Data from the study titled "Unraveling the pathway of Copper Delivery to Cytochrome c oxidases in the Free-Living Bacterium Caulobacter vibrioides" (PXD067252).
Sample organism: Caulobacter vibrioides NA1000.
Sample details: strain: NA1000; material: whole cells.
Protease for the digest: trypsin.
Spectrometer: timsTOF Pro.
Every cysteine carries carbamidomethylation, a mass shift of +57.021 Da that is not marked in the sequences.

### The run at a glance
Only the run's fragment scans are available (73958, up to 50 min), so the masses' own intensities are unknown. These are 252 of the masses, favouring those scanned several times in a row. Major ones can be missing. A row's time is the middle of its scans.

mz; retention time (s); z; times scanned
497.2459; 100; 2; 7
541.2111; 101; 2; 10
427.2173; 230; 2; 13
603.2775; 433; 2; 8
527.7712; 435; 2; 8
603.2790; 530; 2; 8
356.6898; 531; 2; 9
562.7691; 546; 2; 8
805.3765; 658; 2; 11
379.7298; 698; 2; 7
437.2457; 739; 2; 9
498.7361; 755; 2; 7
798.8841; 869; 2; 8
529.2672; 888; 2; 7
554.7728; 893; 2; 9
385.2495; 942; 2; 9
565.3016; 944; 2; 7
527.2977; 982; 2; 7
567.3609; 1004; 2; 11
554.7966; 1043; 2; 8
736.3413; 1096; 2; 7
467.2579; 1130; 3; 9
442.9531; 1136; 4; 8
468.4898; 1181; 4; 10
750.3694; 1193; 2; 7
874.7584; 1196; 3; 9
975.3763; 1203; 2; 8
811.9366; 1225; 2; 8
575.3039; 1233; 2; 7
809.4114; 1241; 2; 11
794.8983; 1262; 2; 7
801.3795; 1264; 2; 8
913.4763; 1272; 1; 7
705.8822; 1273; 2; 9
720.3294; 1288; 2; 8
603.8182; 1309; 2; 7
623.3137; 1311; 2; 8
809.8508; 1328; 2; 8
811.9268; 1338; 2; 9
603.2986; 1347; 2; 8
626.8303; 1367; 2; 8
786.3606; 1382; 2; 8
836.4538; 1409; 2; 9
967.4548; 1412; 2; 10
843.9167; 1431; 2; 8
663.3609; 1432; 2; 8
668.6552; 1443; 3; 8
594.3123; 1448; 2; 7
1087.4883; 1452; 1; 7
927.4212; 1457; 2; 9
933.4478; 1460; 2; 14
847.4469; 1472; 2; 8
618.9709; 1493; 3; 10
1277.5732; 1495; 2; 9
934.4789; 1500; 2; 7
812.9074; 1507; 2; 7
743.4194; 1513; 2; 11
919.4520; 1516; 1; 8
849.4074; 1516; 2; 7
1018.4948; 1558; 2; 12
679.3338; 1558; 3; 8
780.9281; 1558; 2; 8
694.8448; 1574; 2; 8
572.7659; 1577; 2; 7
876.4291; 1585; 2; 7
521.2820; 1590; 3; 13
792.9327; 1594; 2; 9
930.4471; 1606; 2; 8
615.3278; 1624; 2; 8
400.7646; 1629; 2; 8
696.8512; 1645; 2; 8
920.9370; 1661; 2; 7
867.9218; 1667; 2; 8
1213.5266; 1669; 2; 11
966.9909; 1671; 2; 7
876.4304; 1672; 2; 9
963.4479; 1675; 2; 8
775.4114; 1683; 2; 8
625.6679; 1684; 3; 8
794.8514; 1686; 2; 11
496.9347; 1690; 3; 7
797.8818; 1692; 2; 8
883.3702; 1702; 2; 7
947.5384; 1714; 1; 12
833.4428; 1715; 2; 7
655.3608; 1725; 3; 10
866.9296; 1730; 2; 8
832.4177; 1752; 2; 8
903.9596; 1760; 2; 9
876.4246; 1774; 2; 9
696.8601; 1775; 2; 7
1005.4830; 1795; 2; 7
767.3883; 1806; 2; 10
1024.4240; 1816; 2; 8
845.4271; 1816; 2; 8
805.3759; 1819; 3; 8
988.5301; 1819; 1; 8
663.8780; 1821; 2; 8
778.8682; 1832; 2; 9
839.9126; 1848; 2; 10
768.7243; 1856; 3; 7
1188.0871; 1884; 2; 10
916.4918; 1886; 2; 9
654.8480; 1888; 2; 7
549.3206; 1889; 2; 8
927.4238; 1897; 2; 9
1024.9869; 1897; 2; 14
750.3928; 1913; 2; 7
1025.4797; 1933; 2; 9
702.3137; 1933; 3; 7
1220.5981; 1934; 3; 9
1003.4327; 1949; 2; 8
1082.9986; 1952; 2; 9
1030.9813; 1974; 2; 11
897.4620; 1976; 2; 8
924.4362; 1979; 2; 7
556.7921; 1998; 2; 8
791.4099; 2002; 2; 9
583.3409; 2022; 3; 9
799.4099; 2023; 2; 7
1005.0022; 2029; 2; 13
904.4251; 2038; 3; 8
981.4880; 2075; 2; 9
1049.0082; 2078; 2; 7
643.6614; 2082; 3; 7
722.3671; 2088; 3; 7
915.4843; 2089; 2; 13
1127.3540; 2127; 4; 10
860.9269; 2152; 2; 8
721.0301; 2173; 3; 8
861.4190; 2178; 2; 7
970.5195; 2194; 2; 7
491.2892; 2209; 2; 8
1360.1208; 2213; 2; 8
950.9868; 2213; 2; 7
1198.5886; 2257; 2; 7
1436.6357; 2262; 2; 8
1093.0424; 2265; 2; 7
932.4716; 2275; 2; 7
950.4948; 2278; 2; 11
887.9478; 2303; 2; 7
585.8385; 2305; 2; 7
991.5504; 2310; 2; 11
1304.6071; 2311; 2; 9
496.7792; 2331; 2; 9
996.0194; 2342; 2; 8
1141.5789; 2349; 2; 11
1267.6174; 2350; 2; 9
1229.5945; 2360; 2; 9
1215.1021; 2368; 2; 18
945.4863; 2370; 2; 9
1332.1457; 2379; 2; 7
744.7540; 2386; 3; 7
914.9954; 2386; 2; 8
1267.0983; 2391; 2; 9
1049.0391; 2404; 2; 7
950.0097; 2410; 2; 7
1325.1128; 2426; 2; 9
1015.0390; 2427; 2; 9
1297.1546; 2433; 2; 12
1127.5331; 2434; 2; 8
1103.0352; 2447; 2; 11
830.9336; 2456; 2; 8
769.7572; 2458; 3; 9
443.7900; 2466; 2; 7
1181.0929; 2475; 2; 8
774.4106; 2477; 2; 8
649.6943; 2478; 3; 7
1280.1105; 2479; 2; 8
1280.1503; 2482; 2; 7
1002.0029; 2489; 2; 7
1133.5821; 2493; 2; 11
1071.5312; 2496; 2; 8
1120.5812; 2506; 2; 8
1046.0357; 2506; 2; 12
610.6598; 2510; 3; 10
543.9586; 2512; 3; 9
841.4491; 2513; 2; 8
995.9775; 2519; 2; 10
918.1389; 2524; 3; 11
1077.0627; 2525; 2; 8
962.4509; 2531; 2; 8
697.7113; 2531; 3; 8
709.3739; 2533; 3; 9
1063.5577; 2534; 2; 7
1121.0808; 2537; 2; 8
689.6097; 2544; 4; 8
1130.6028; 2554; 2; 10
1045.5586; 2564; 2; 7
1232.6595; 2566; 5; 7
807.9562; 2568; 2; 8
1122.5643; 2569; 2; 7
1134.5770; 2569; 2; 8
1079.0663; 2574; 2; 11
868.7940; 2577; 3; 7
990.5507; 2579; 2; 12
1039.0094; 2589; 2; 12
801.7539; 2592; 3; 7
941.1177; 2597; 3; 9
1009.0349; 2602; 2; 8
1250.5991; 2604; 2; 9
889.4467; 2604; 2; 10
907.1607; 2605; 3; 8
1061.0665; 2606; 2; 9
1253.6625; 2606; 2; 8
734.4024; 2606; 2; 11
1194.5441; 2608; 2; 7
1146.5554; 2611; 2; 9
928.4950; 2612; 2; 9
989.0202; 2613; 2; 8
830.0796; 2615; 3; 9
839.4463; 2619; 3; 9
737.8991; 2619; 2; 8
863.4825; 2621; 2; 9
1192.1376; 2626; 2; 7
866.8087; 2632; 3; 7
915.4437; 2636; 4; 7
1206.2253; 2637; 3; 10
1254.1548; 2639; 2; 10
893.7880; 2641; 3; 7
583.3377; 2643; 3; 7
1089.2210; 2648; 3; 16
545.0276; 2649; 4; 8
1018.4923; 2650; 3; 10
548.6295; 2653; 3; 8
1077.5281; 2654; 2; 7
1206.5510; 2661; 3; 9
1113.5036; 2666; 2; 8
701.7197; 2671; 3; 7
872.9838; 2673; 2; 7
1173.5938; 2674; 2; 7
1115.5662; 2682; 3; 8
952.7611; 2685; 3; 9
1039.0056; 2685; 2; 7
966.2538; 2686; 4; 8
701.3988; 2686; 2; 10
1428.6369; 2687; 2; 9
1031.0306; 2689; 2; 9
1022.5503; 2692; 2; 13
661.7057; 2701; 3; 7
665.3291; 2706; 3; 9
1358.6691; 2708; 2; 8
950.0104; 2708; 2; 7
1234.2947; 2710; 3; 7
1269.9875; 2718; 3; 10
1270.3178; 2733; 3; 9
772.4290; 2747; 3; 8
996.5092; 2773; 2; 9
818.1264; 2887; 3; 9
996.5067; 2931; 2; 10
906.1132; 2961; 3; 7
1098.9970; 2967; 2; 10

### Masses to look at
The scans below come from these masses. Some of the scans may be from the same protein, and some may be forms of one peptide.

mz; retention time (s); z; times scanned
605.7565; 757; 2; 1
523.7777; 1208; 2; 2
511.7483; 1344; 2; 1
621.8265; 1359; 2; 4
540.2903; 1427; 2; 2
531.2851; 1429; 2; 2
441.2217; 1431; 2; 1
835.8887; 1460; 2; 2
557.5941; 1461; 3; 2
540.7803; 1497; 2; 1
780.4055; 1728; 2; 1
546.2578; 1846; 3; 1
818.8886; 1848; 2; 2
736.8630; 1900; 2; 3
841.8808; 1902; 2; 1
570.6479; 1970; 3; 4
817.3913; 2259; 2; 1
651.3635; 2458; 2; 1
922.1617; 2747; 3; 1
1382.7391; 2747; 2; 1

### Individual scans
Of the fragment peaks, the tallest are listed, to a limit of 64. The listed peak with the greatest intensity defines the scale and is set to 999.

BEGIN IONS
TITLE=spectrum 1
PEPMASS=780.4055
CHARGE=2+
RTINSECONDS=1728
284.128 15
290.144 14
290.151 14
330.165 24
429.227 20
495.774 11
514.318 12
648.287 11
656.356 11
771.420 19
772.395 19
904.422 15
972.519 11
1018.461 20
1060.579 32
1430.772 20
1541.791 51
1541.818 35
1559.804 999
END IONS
Peak annotations: 1559.804 (prec) | 1060.579 (y9) | 1430.772 (y13) | 772.395 (y6-NH3) | 771.420 (y6-H2O) | 290.144 (y2) | 972.519 (y8-NH3)
Top hit: ELAGEATVTRLEDR
Reliability: 60%
Next best: another sequence or form - 40%

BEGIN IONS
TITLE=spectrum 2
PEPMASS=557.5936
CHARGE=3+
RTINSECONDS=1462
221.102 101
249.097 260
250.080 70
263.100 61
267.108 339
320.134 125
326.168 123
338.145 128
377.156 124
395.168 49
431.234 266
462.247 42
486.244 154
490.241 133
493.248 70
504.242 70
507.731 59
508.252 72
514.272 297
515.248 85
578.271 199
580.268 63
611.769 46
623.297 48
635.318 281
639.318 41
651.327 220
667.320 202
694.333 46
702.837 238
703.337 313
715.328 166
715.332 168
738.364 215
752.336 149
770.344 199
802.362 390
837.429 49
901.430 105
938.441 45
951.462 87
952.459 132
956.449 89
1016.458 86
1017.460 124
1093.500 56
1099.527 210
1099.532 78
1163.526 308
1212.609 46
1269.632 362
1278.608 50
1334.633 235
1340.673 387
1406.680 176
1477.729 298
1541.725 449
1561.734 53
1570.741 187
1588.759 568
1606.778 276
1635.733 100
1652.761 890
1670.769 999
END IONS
Peak annotations: 1670.769 (prec) | 1541.725 (y14) | 802.362 (y7) | 1340.673 (y13-CH4SO) | 1269.632 (y12-CH4SO) | 267.108 (b2) | 703.337 (y13²⁺ M+1) | 1163.526 (y10) | 1477.729 (y14-CH4SO) | 514.272 (y5-CH4SO) | 635.318 (y12-CH4SO²⁺) | 431.234 (y4) | 249.097 (b2-H2O) | 702.837 (y13²⁺) | 651.327 (y6-CH4SO) | 738.364 (y7-CH4SO) | 1099.527 (y10-CH4SO) | 667.320 (y12²⁺) | 578.271 (y5) | 770.344 (b7) | 715.332 (y6) | 752.336 (b7-H2O) | 490.241 (b5-H2O) | 952.459 (y9-CH4SO) | 338.145 (b3) | 320.134 (b3-H2O) | 377.156 (b4-H2O) | 901.430 (y8) | 956.449 (b9) | 1016.458 (y9) | 508.252 (b5) | 1093.500 (b10) | 395.168 (b4) | 837.429 (y8-CH4SO) | 1212.609 (y11-CH4SO) | 611.769 (b11-H2O²⁺) | 694.333 (y13-NH3²⁺) | 938.441 (b9-H2O)
Top hit: EHAGLFDVSHM[Oxidation]GQAR
Reliability: 99%

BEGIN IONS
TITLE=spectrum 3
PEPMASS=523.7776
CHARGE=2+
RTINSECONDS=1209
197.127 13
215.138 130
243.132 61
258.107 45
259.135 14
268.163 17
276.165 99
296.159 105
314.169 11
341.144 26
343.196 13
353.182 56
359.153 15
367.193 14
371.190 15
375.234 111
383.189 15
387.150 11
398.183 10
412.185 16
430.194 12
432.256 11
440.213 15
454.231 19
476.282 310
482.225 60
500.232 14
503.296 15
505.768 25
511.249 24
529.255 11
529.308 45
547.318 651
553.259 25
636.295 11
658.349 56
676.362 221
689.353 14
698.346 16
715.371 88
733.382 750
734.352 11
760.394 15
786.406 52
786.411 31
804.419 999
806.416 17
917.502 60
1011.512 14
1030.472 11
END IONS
Peak annotations: 804.419 (y8) | 733.382 (y7) | 547.318 (y5) | 476.282 (y4) | 676.362 (y6) | 215.138 (a2) | 375.234 (y3) | 296.159 (b3-H2O) | 276.165 (y2) | 715.371 (y7-H2O) | 243.132 (b2) | 917.502 (y9) | 482.225 (b5-H2O) | 353.182 (b4-H2O) | 658.349 (y6-H2O) | 529.308 (y5-H2O) | 258.107 (int AGE) | 786.411 (y8-H2O) | 553.259 (b6-H2O) | 371.190 (b4) | 359.153 (int GEAT) | 367.193 (y7²⁺) | 500.232 (b5) | 259.135 (y2-NH3) | 343.196 (a4) | 314.169 (b3)
Top hit: ELAGEATVTR
Reliability: 99%

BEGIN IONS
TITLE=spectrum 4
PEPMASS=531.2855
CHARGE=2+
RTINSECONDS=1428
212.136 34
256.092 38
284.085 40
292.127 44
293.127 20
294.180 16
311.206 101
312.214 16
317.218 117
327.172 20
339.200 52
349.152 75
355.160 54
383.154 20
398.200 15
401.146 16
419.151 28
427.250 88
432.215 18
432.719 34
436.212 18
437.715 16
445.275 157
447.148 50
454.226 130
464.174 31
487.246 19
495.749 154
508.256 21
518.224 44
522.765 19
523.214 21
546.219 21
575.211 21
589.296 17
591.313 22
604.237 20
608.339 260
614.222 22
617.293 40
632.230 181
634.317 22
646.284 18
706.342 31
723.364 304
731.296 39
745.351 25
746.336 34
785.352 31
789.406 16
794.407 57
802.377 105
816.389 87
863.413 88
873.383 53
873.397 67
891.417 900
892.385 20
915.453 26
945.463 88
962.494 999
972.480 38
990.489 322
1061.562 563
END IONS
Peak annotations: 962.494 (y9) | 1061.562 (prec) | 723.364 (y6) | 608.339 (y5) | 445.275 (y4) | 454.226 (b5) | 317.218 (y3) | 802.377 (b8) | 311.206 (a4) | 863.413 (y8) | 945.463 (y9-NH3) | 349.152 (int YQG) | 794.407 (y7) | 355.160 (int VS[Dehydrated]AD) | 339.200 (b4) | 292.127 (int YQ) | 617.293 (b6) | 256.092 (int S[Dehydrated]AD) | 464.174 (int DYQG) | 785.352 (b8-NH3) | 706.342 (y6-NH3) | 915.453 (b9) | 745.351 (b7) | 591.313 (y5-NH3) | 522.765 (prec-NH3²⁺) | 436.212 (b5-H2O) | 432.215 (y8²⁺) | 589.296 (a6)
Top hit: VVS[Dehydrated]ADYQGLK
Reliability: 90%

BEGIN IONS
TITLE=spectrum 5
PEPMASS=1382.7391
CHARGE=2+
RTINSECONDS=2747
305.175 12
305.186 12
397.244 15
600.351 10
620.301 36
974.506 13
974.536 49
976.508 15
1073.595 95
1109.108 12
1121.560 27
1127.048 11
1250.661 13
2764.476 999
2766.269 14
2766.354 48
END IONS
Peak annotations: 2764.476 (prec) | 974.536 (y10) | 620.301 (b7) | 1121.560 (b12) | 974.506 (b11) | 305.186 (y3)
Top hit: VTSGGFAPSLGFPIAIGFAPPAYAAVGTK
Reliability: 60%
Next best: another sequence or form - 40%

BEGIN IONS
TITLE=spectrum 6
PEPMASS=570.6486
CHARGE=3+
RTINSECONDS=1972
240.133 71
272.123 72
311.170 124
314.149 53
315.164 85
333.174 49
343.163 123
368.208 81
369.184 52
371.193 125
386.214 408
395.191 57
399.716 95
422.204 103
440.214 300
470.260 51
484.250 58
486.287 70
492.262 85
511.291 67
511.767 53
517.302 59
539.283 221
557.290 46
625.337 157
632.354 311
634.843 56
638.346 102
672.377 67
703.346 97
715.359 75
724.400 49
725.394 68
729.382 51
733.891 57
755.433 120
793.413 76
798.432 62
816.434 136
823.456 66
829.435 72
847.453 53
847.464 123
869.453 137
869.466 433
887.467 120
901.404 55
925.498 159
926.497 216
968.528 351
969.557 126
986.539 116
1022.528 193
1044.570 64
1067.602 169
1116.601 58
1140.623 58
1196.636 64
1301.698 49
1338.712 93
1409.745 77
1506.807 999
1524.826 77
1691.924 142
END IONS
Peak annotations: 1506.807 (y15-H2O) | 869.466 (y8-H2O) | 386.214 (y3) | 968.528 (y9-H2O) | 632.354 (y5) | 440.214 (int PAAAE) | 539.283 (int PAAAEV) | 1067.602 (y10-H2O) | 625.337 (b7) | 816.434 (y7) | 371.193 (int AAEV) | 311.170 (int VPN) | 343.163 (int AAAE) | 887.467 (y8) | 986.539 (y9) | 399.716 (y7-H2O²⁺) | 1338.712 (y13-H2O) | 1409.745 (y14-H2O) | 1524.826 (y15) | 272.123 (int AAE) | 240.133 (b6-NH3²⁺) | 823.456 (b9) | 1196.636 (y11-H2O) | 798.432 (y7-H2O) | 634.843 (y12-NH3²⁺) | 369.184 (y3-NH3) | 724.400 (b8)
Top hit: GKPAAAEVVASPFVPNR
Reliability: 90%

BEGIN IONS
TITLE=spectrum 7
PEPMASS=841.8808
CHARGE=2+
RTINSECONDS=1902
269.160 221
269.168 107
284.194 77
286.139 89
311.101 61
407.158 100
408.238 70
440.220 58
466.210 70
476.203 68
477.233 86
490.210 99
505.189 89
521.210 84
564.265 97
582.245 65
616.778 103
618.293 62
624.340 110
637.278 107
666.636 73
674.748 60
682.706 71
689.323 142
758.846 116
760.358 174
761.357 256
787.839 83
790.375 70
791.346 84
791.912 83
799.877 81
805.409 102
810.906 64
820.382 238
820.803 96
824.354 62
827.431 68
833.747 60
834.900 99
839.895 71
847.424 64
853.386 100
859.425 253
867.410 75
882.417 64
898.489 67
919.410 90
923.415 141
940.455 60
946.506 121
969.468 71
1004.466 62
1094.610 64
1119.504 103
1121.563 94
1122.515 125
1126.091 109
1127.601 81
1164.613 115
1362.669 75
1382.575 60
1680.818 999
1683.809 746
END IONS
Peak annotations: 760.358 (y8) | 923.415 (b8) | 618.293 (y12²⁺)
Top hit: AM[Oxidation]QTFAAWNANEGAGK
Reliability: 60%
Next best: another sequence or form - 40%

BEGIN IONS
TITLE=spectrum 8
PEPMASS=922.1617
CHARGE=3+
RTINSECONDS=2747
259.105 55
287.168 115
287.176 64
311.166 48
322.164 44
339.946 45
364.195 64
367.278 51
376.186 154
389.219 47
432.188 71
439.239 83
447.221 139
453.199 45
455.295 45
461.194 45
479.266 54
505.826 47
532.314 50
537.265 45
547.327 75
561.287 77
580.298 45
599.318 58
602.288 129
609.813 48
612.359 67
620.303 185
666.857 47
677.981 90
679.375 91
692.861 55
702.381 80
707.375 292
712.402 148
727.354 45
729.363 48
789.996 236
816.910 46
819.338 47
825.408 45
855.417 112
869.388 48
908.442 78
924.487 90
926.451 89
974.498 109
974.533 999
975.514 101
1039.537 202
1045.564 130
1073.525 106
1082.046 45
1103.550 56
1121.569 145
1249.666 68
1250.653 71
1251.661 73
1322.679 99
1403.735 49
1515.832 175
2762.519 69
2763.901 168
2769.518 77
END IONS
Peak annotations: 974.533 (y10) | 620.303 (b7) | 1515.832 (b16) | 1121.569 (b12) | 1045.564 (y11) | 602.288 (b7-H2O) | 287.168 (y3-H2O) | 974.498 (b11) | 439.239 (y9²⁺) | 1249.666 (y13) | 599.318 (int PSLGFP) | 1103.550 (b12-H2O) | 389.219 (int AIGF)
Top hit: VTSGGFAPSLGFPIAIGFAPPAYAAVGTK
Reliability: 90%

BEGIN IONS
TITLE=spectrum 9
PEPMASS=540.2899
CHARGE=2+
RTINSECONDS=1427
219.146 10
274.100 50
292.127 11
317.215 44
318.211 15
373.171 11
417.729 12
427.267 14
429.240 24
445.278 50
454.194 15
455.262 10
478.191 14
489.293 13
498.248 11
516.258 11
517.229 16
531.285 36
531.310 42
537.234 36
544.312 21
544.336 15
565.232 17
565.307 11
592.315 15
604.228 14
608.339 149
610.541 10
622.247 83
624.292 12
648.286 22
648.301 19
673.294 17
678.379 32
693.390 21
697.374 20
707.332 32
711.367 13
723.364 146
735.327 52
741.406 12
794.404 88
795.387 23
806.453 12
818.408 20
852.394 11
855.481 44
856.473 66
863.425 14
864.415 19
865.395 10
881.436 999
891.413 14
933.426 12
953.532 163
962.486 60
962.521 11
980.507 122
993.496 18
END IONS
Against scan 4, the neutral mass is about 18.01 Da heavier. The peaks in common include that scan's y3, y4, y5, y6 and y7. Moved by the same mass: that scan's y8 to 881.436, y9 to 980.507.
Peak annotations: 881.436 (y8) | 608.339 (y5) | 723.364 (y6) | 980.507 (y9) | 794.404 (y7) | 962.486 (y9-H2O) | 445.278 (y4) | 317.215 (y3) | 531.285 (prec-H2O²⁺) | 864.415 (y8-NH3) | 478.191 (int ADYQ) | 863.425 (y8-H2O) | 427.267 (y4-H2O) | 292.127 (int YQ) | 373.171 (int VSAD)
Top hit: VVSADYQGLK
Reliability: 99%

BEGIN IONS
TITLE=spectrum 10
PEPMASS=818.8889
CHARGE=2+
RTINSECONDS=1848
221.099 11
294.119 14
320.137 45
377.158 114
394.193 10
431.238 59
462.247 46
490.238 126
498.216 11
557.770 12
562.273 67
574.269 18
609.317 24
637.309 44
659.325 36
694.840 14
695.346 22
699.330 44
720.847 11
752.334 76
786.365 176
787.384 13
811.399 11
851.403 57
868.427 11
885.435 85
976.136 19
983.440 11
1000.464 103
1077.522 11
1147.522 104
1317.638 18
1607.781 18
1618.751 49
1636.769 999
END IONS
Peak annotations: 1636.769 (prec) | 786.365 (y7) | 490.238 (b5) | 377.158 (b4) | 1147.522 (y10) | 1000.464 (y9) | 885.435 (y8) | 752.334 (b7) | 562.273 (y5) | 431.238 (y4) | 851.403 (b8) | 462.247 (a5) | 320.137 (b3) | 699.330 (y6) | 637.309 (b6) | 659.325 (y12²⁺) | 609.317 (a6) | 695.346 (y13²⁺ M+1) | 574.269 (y10²⁺) | 1317.638 (y12) | 694.840 (y13²⁺) | 983.440 (y9-NH3)
Top hit: [Glu->pyro-Glu]-EHAGLFDVSHMGQAR
Reliability: 70%
Next best: another sequence or form - 30%

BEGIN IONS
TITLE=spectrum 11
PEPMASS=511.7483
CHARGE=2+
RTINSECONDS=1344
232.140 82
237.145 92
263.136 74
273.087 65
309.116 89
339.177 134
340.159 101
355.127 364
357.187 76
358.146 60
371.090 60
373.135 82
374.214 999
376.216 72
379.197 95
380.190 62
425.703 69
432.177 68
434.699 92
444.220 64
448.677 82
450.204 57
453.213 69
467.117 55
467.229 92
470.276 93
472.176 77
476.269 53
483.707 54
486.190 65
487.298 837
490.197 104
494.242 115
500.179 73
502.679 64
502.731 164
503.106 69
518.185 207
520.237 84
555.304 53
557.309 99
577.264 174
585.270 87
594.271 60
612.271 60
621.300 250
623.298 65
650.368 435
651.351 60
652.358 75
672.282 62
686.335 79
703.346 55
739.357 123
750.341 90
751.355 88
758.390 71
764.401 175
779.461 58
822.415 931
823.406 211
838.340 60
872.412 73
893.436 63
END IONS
Peak annotations: 374.214 (y4) | 822.415 (y8) | 487.298 (y5) | 650.368 (y6) | 355.127 (b4-H2O) | 518.185 (b5-H2O) | 470.276 (y5-NH3) | 373.135 (b4) | 357.187 (y4-NH3) | 893.436 (y9)
Top hit: EAGDYLGAAR
Reliability: 99%

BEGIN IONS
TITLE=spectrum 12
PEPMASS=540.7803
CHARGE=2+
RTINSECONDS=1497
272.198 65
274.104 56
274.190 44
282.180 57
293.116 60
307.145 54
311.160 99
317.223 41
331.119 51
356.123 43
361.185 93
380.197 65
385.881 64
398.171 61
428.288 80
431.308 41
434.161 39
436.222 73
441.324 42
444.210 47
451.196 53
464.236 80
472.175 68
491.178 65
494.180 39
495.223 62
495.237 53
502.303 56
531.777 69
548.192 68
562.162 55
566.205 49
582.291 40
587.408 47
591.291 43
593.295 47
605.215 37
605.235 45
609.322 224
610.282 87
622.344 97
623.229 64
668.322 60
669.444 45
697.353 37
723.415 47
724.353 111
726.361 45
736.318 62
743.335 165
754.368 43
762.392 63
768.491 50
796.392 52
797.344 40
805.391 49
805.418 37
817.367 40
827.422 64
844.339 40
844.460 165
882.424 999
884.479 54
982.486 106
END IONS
Peak annotations: 882.424 (y8) | 609.322 (y5) | 724.353 (y6) | 531.777 (prec-H2O²⁺) | 274.104 (int SAD) | 317.223 (y3)
Top hit: VVSADYQ[Deamidated]GLK
Reliability: 50%
Next best: another sequence or form - 50%

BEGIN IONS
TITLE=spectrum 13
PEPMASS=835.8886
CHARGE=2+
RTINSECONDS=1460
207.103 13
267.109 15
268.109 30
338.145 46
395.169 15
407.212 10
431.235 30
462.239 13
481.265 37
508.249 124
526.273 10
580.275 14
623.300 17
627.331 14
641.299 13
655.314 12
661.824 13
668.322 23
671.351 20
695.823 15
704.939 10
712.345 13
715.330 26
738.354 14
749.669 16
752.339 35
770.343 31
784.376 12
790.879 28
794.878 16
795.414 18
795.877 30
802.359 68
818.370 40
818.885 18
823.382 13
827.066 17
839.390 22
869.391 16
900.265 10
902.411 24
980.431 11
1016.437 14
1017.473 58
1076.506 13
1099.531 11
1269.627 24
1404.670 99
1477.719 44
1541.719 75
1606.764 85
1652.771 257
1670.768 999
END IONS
Same neutral mass as scan 2, at another charge and at about the same time. The peaks in common include scan 2's b3, b4, b5, b7, y4, y6, y7 and y14.
Peak annotations: 1670.768 (prec) | 508.249 (b5) | 1404.670 (y13) | 1541.719 (y14) | 802.359 (y7) | 338.145 (b3) | 1477.719 (y14-CH4SO) | 752.339 (b7-H2O) | 770.343 (b7) | 431.235 (y4) | 715.330 (y6) | 1269.627 (y12-CH4SO) | 395.169 (b4) | 267.109 (b2) | 655.314 (b6) | 1099.531 (y10-CH4SO)
Top hit: EHAGLFDVSHM[Oxidation]GQAR
Reliability: 99%

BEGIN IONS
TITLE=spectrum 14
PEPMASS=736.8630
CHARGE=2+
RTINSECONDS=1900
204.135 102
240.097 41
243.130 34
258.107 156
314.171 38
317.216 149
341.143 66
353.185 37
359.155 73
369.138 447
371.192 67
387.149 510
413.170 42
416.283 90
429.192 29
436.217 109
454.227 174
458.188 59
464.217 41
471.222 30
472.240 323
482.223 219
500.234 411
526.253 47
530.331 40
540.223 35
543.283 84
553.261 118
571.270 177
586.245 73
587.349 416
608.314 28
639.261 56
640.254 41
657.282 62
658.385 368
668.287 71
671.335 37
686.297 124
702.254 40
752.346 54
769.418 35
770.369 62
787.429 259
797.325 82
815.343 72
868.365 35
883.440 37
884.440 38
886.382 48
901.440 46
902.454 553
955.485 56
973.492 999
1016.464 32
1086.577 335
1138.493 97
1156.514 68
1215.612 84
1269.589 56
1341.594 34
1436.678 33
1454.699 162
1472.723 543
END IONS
Peak annotations: 973.492 (y10) | 902.454 (y9) | 1472.723 (prec) | 387.149 (b4) | 369.138 (b4-H2O) | 587.349 (y6) | 500.234 (b5) | 658.385 (y7) | 1086.577 (y11) | 472.240 (a5) | 787.429 (y8) | 482.223 (b5-H2O) | 571.270 (b6) | 258.107 (b3) | 317.216 (y3) | 686.297 (b7) | 553.261 (b6-H2O) | 204.135 (y2) | 1138.493 (b12-H2O) | 416.283 (y4) | 1215.612 (y12) | 797.325 (b8-H2O) | 359.155 (a4) | 815.343 (b8) | 668.287 (b7-H2O) | 1156.514 (b12) | 371.192 (int GAEI) | 1269.589 (b13) | 955.485 (y10-H2O) | 886.382 (b9) | 240.097 (b3-H2O) | 530.331 (y5) | 314.171 (int AEI) | 884.440 (y9-H2O) | 769.418 (y8-H2O) | 868.365 (b9-H2O) | 608.314 (y12²⁺)
Top hit: EGAEIADEAGNVIGK
Reliability: 99%

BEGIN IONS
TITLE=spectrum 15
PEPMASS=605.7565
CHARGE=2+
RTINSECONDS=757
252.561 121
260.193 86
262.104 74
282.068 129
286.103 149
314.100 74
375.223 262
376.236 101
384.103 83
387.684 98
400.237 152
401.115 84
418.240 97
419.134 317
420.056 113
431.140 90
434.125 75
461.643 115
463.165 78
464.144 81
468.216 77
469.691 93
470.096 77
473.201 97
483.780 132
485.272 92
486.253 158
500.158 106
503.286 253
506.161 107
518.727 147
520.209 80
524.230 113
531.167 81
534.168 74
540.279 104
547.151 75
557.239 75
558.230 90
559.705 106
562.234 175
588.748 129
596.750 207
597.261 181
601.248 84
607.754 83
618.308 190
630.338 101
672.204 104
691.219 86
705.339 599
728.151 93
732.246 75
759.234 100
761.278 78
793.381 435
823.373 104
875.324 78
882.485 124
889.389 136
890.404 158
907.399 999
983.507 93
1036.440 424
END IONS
Peak annotations: 907.399 (y8) | 705.339 (y6) | 1036.440 (y9) | 419.134 (b4) | 375.223 (y3) | 503.286 (y4) | 596.750 (prec-H2O²⁺) | 618.308 (y5) | 562.234 (y10²⁺) | 486.253 (y4-NH3) | 286.103 (b3-H2O) | 518.727 (y9²⁺) | 889.389 (y8-H2O) | 387.684 (y7-H2O²⁺) | 485.272 (y4-H2O) | 260.193 (y2)
Top hit: SSQ[Deamidated]DSSDQDLK
Reliability: 99%

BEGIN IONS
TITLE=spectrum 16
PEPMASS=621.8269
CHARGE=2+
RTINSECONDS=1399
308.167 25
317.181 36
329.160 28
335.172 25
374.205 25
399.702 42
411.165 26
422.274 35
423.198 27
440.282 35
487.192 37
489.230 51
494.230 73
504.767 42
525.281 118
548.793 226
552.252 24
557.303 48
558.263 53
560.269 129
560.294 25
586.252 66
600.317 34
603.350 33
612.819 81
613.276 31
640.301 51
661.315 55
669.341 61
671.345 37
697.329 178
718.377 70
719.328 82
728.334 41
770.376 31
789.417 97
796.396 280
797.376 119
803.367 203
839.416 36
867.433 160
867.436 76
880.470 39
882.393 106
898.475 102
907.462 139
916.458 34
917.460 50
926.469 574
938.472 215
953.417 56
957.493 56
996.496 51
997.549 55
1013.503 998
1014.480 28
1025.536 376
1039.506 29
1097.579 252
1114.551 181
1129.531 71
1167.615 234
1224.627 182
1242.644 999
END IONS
Peak annotations: 1242.644 (prec) | 1013.503 (y10) | 926.469 (b8) | 1025.536 (b9) | 1167.615 (b11) | 548.793 (b10²⁺) | 803.367 (y8) | 1114.551 (y11) | 697.329 (int PLYDAH) | 560.269 (int PLYDA) | 525.281 (y6) | 898.475 (a8) | 789.417 (b7) | 612.819 (prec-H2O²⁺) | 718.377 (b6) | 997.549 (a9) | 489.230 (int PLYD) | 640.301 (y7) | 487.192 (int YDAH) | 317.181 (y4) | 440.282 (b4) | 422.274 (b4-H2O) | 916.458 (y9) | 603.350 (b5) | 423.198 (int DAHV) | 374.205 (int PLY)
Top hit: KTPLYDAHVAAG
Reliability: 99%

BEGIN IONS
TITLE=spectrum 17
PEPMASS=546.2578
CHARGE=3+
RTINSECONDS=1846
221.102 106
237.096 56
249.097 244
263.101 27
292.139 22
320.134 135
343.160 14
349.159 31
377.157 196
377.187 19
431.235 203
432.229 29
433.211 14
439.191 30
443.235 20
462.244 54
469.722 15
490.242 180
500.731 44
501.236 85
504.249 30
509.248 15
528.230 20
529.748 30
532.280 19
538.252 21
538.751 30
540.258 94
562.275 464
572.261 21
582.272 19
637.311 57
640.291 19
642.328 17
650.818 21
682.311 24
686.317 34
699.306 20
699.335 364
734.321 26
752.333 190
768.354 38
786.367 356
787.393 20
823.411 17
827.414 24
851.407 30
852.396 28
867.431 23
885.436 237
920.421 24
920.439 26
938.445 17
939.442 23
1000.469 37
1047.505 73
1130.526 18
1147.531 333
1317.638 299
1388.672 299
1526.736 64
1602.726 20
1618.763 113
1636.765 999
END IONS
Peak annotations: 1636.765 (prec) | 562.275 (y5) | 699.335 (y6) | 786.367 (y7) | 1147.531 (y10) | 1317.638 (y12) | 1388.672 (y13) | 249.097 (b2) | 885.436 (y8) | 431.235 (y4) | 377.157 (b4) | 752.333 (b7) | 490.242 (b5) | 320.134 (b3) | 221.102 (a2) | 540.258 (prec-H2O³⁺) | 637.311 (b6) | 462.244 (a5) | 500.731 (y9²⁺) | 768.354 (y7-H2O) | 1000.469 (y9) | 686.317 (y13-NH3²⁺) | 349.159 (a4) | 851.407 (b8) | 439.191 (int DVSH) | 263.101 (int FD) | 734.321 (b7-H2O) | 682.311 (y6-NH3) | 920.421 (b9-H2O) | 867.431 (y8-H2O) | 292.139 (a3) | 650.818 (y12-NH3²⁺) | 538.252 (b10²⁺) | 823.411 (a8) | 938.445 (b9) | 509.248 (y14³⁺) | 469.722 (b9²⁺) | 433.211 (int GLFD)
Top hit: [Glu->pyro-Glu]-EHAGLFDVSHMGQAR
Reliability: 75%
Next best: another sequence or form - 25%

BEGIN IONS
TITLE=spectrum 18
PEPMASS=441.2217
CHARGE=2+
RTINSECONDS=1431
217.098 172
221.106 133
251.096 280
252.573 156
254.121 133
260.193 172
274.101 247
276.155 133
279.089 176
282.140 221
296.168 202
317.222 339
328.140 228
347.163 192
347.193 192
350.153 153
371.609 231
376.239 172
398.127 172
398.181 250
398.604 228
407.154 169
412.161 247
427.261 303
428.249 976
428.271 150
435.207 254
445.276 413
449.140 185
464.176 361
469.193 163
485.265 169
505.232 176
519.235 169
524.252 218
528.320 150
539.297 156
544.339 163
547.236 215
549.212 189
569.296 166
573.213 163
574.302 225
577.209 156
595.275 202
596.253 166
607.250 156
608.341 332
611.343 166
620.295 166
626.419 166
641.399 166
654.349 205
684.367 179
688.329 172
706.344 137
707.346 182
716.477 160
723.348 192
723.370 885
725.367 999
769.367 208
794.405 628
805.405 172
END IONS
Relative to scan 9, this peptide measures about 198.14 Da lighter. Recurring here: scan 9's y3, y4, y5, y6 and y7.
Peak annotations: 428.249 (y4-NH3) | 723.370 (y6) | 794.405 (y7) | 445.276 (y4) | 464.176 (int DYQG) | 317.222 (y3) | 608.341 (y5) | 274.101 (b3) | 260.193 (y2) | 407.154 (int DYQ) | 706.344 (y6-NH3)
Top hit: SADYQGLK
Reliability: 99%

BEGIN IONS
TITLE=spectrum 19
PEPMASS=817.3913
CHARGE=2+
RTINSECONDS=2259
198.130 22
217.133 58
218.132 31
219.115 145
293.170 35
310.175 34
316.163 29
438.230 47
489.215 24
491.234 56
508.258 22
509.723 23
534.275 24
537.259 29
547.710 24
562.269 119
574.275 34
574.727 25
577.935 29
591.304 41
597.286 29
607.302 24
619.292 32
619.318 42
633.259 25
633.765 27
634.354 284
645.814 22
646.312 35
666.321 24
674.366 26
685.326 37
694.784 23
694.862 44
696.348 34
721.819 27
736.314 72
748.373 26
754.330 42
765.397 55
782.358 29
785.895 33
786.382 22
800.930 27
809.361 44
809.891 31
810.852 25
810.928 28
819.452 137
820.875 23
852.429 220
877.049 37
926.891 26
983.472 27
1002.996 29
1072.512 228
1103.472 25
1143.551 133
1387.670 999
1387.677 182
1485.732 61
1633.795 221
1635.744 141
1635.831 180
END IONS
Peak annotations: 1387.670 (y12) | 634.354 (y5) | 1072.512 (y9) | 852.429 (y7) | 219.115 (a2) | 1143.551 (y10) | 562.269 (b5) | 491.234 (b4) | 765.397 (y6) | 438.230 (y3) | 685.326 (y12-H2O²⁺) | 646.312 (y11²⁺ M+1) | 310.175 (y2) | 619.292 (b6) | 782.358 (b7) | 748.373 (y6-NH3) | 534.275 (a5) | 645.814 (y11²⁺)
Top hit: M[Oxidation]VPFAGYSMPVQYK
Reliability: 99%

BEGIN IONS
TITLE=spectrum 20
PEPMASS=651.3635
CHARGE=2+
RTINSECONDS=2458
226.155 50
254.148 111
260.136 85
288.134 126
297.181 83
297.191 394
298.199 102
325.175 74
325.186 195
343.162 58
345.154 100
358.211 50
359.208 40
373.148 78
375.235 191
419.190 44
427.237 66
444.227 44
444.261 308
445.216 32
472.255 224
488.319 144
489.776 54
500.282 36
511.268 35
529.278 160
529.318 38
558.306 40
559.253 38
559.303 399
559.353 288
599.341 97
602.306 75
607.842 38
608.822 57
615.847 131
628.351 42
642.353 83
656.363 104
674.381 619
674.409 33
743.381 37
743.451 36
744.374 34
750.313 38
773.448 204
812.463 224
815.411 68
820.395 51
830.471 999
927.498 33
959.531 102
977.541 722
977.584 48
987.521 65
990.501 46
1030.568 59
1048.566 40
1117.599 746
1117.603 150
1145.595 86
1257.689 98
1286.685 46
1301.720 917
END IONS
Peak annotations: 830.471 (y8) | 1301.720 (prec) | 1117.599 (y11) | 977.541 (y9) | 674.381 (y6) | 559.303 (y11²⁺) | 297.191 (a4) | 444.261 (a5) | 559.353 (y5) | 812.463 (y8-H2O) | 472.255 (b5) | 773.448 (y7) | 325.186 (b4) | 375.235 (y3) | 529.278 (b6) | 488.319 (y4) | 615.847 (y12²⁺) | 288.134 (int S[Dehydrated]AF) | 254.148 (b3) | 656.363 (y6-H2O) | 959.531 (y9-H2O) | 345.154 (int S[Dehydrated]AFG) | 642.353 (prec-H2O²⁺) | 1030.568 (y10-H2O) | 343.162 (int GVDA) | 226.155 (a3) | 358.211 (y3-NH3) | 419.190 (int FGVD) | 628.351 (b7) | 1048.566 (y10) | 743.381 (b8) | 511.268 (b6-H2O) | 927.498 (b10)
Top hit: ALS[Dehydrated]AFGVDAIISR
Reliability: 80%
Next best: another sequence or form - 20%

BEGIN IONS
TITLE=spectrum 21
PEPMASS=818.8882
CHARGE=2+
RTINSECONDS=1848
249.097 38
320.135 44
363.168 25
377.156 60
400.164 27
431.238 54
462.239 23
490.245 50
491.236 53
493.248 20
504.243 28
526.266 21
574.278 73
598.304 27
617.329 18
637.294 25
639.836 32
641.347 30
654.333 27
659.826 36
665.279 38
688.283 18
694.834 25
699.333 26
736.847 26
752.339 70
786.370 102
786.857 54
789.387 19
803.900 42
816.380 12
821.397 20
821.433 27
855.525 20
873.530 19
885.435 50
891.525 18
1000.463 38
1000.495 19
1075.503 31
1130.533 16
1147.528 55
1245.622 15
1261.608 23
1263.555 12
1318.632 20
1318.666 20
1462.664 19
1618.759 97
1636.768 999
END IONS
Peak annotations: 1636.768 (prec) | 786.370 (y7) | 574.278 (y10²⁺) | 752.339 (b7) | 377.156 (b4) | 1147.528 (y10) | 431.238 (y4) | 490.245 (b5) | 885.435 (y8) | 320.135 (b3) | 249.097 (b2) | 1000.463 (y9) | 1075.503 (b10) | 699.333 (y6) | 694.834 (y13²⁺) | 1462.664 (b14) | 1263.555 (b12)
Top hit: [Glu->pyro-Glu]-EHAGLFDVSHMGQAR
Reliability: 70%
Next best: another sequence or form - 30%

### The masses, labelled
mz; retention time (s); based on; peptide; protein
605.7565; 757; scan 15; SSQ[Deamidated]DSSDQDLK; gcvT
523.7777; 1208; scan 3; ELAGEATVTR; gcvT
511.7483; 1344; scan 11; EAGDYLGAAR; gcvT
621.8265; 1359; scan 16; KTPLYDAHVAAG; gcvT
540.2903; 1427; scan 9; VVSADYQGLK; gcvT
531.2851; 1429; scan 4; VVS[Dehydrated]ADYQGLK; gcvT
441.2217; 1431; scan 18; SADYQGLK; gcvT
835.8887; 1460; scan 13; EHAGLFDVSHM[Oxidation]GQAR; gcvT
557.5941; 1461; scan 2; EHAGLFDVSHM[Oxidation]GQAR; gcvT
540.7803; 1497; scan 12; VVSADYQ[Deamidated]GLK (only a guess); gcvT, if the peptide is right
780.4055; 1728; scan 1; ELAGEATVTRLEDR (uncertain); gcvT, if the peptide is right
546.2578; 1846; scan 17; [Glu->pyro-Glu]-EHAGLFDVSHMGQAR (uncertain); gcvT, if the peptide is right
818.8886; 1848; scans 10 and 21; [Glu->pyro-Glu]-EHAGLFDVSHMGQAR (uncertain); gcvT, if the peptide is right
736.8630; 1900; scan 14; EGAEIADEAGNVIGK; gcvT
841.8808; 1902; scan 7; AM[Oxidation]QTFAAWNANEGAGK (uncertain); LacI-family transcriptional regulator (A0A0H3C5A4), if the peptide is right
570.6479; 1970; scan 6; GKPAAAEVVASPFVPNR; gcvT
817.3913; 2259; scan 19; M[Oxidation]VPFAGYSMPVQYK; gcvT
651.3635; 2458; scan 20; ALS[Dehydrated]AFGVDAIISR (uncertain); gcvT, if the peptide is right
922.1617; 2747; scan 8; VTSGGFAPSLGFPIAIGFAPPAYAAVGTK; gcvT
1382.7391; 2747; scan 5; VTSGGFAPSLGFPIAIGFAPPAYAAVGTK (uncertain); gcvT, if the peptide is right

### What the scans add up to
- Scans 2, 3, 4, 6, 8, 9, 11, 13, 14, 15, 16, 18 and 19: 11 peptides of aminomethyltransferase (gcvT, A0A0H3CD57). These scans cover residues 2-24, 27-40, 52-66, 79-88, 137-146, 269-278, 304-347 and 354-370 of its 375 residues. Scans 1, 5, 10, 12, 17, 20 and 21 may belong here too.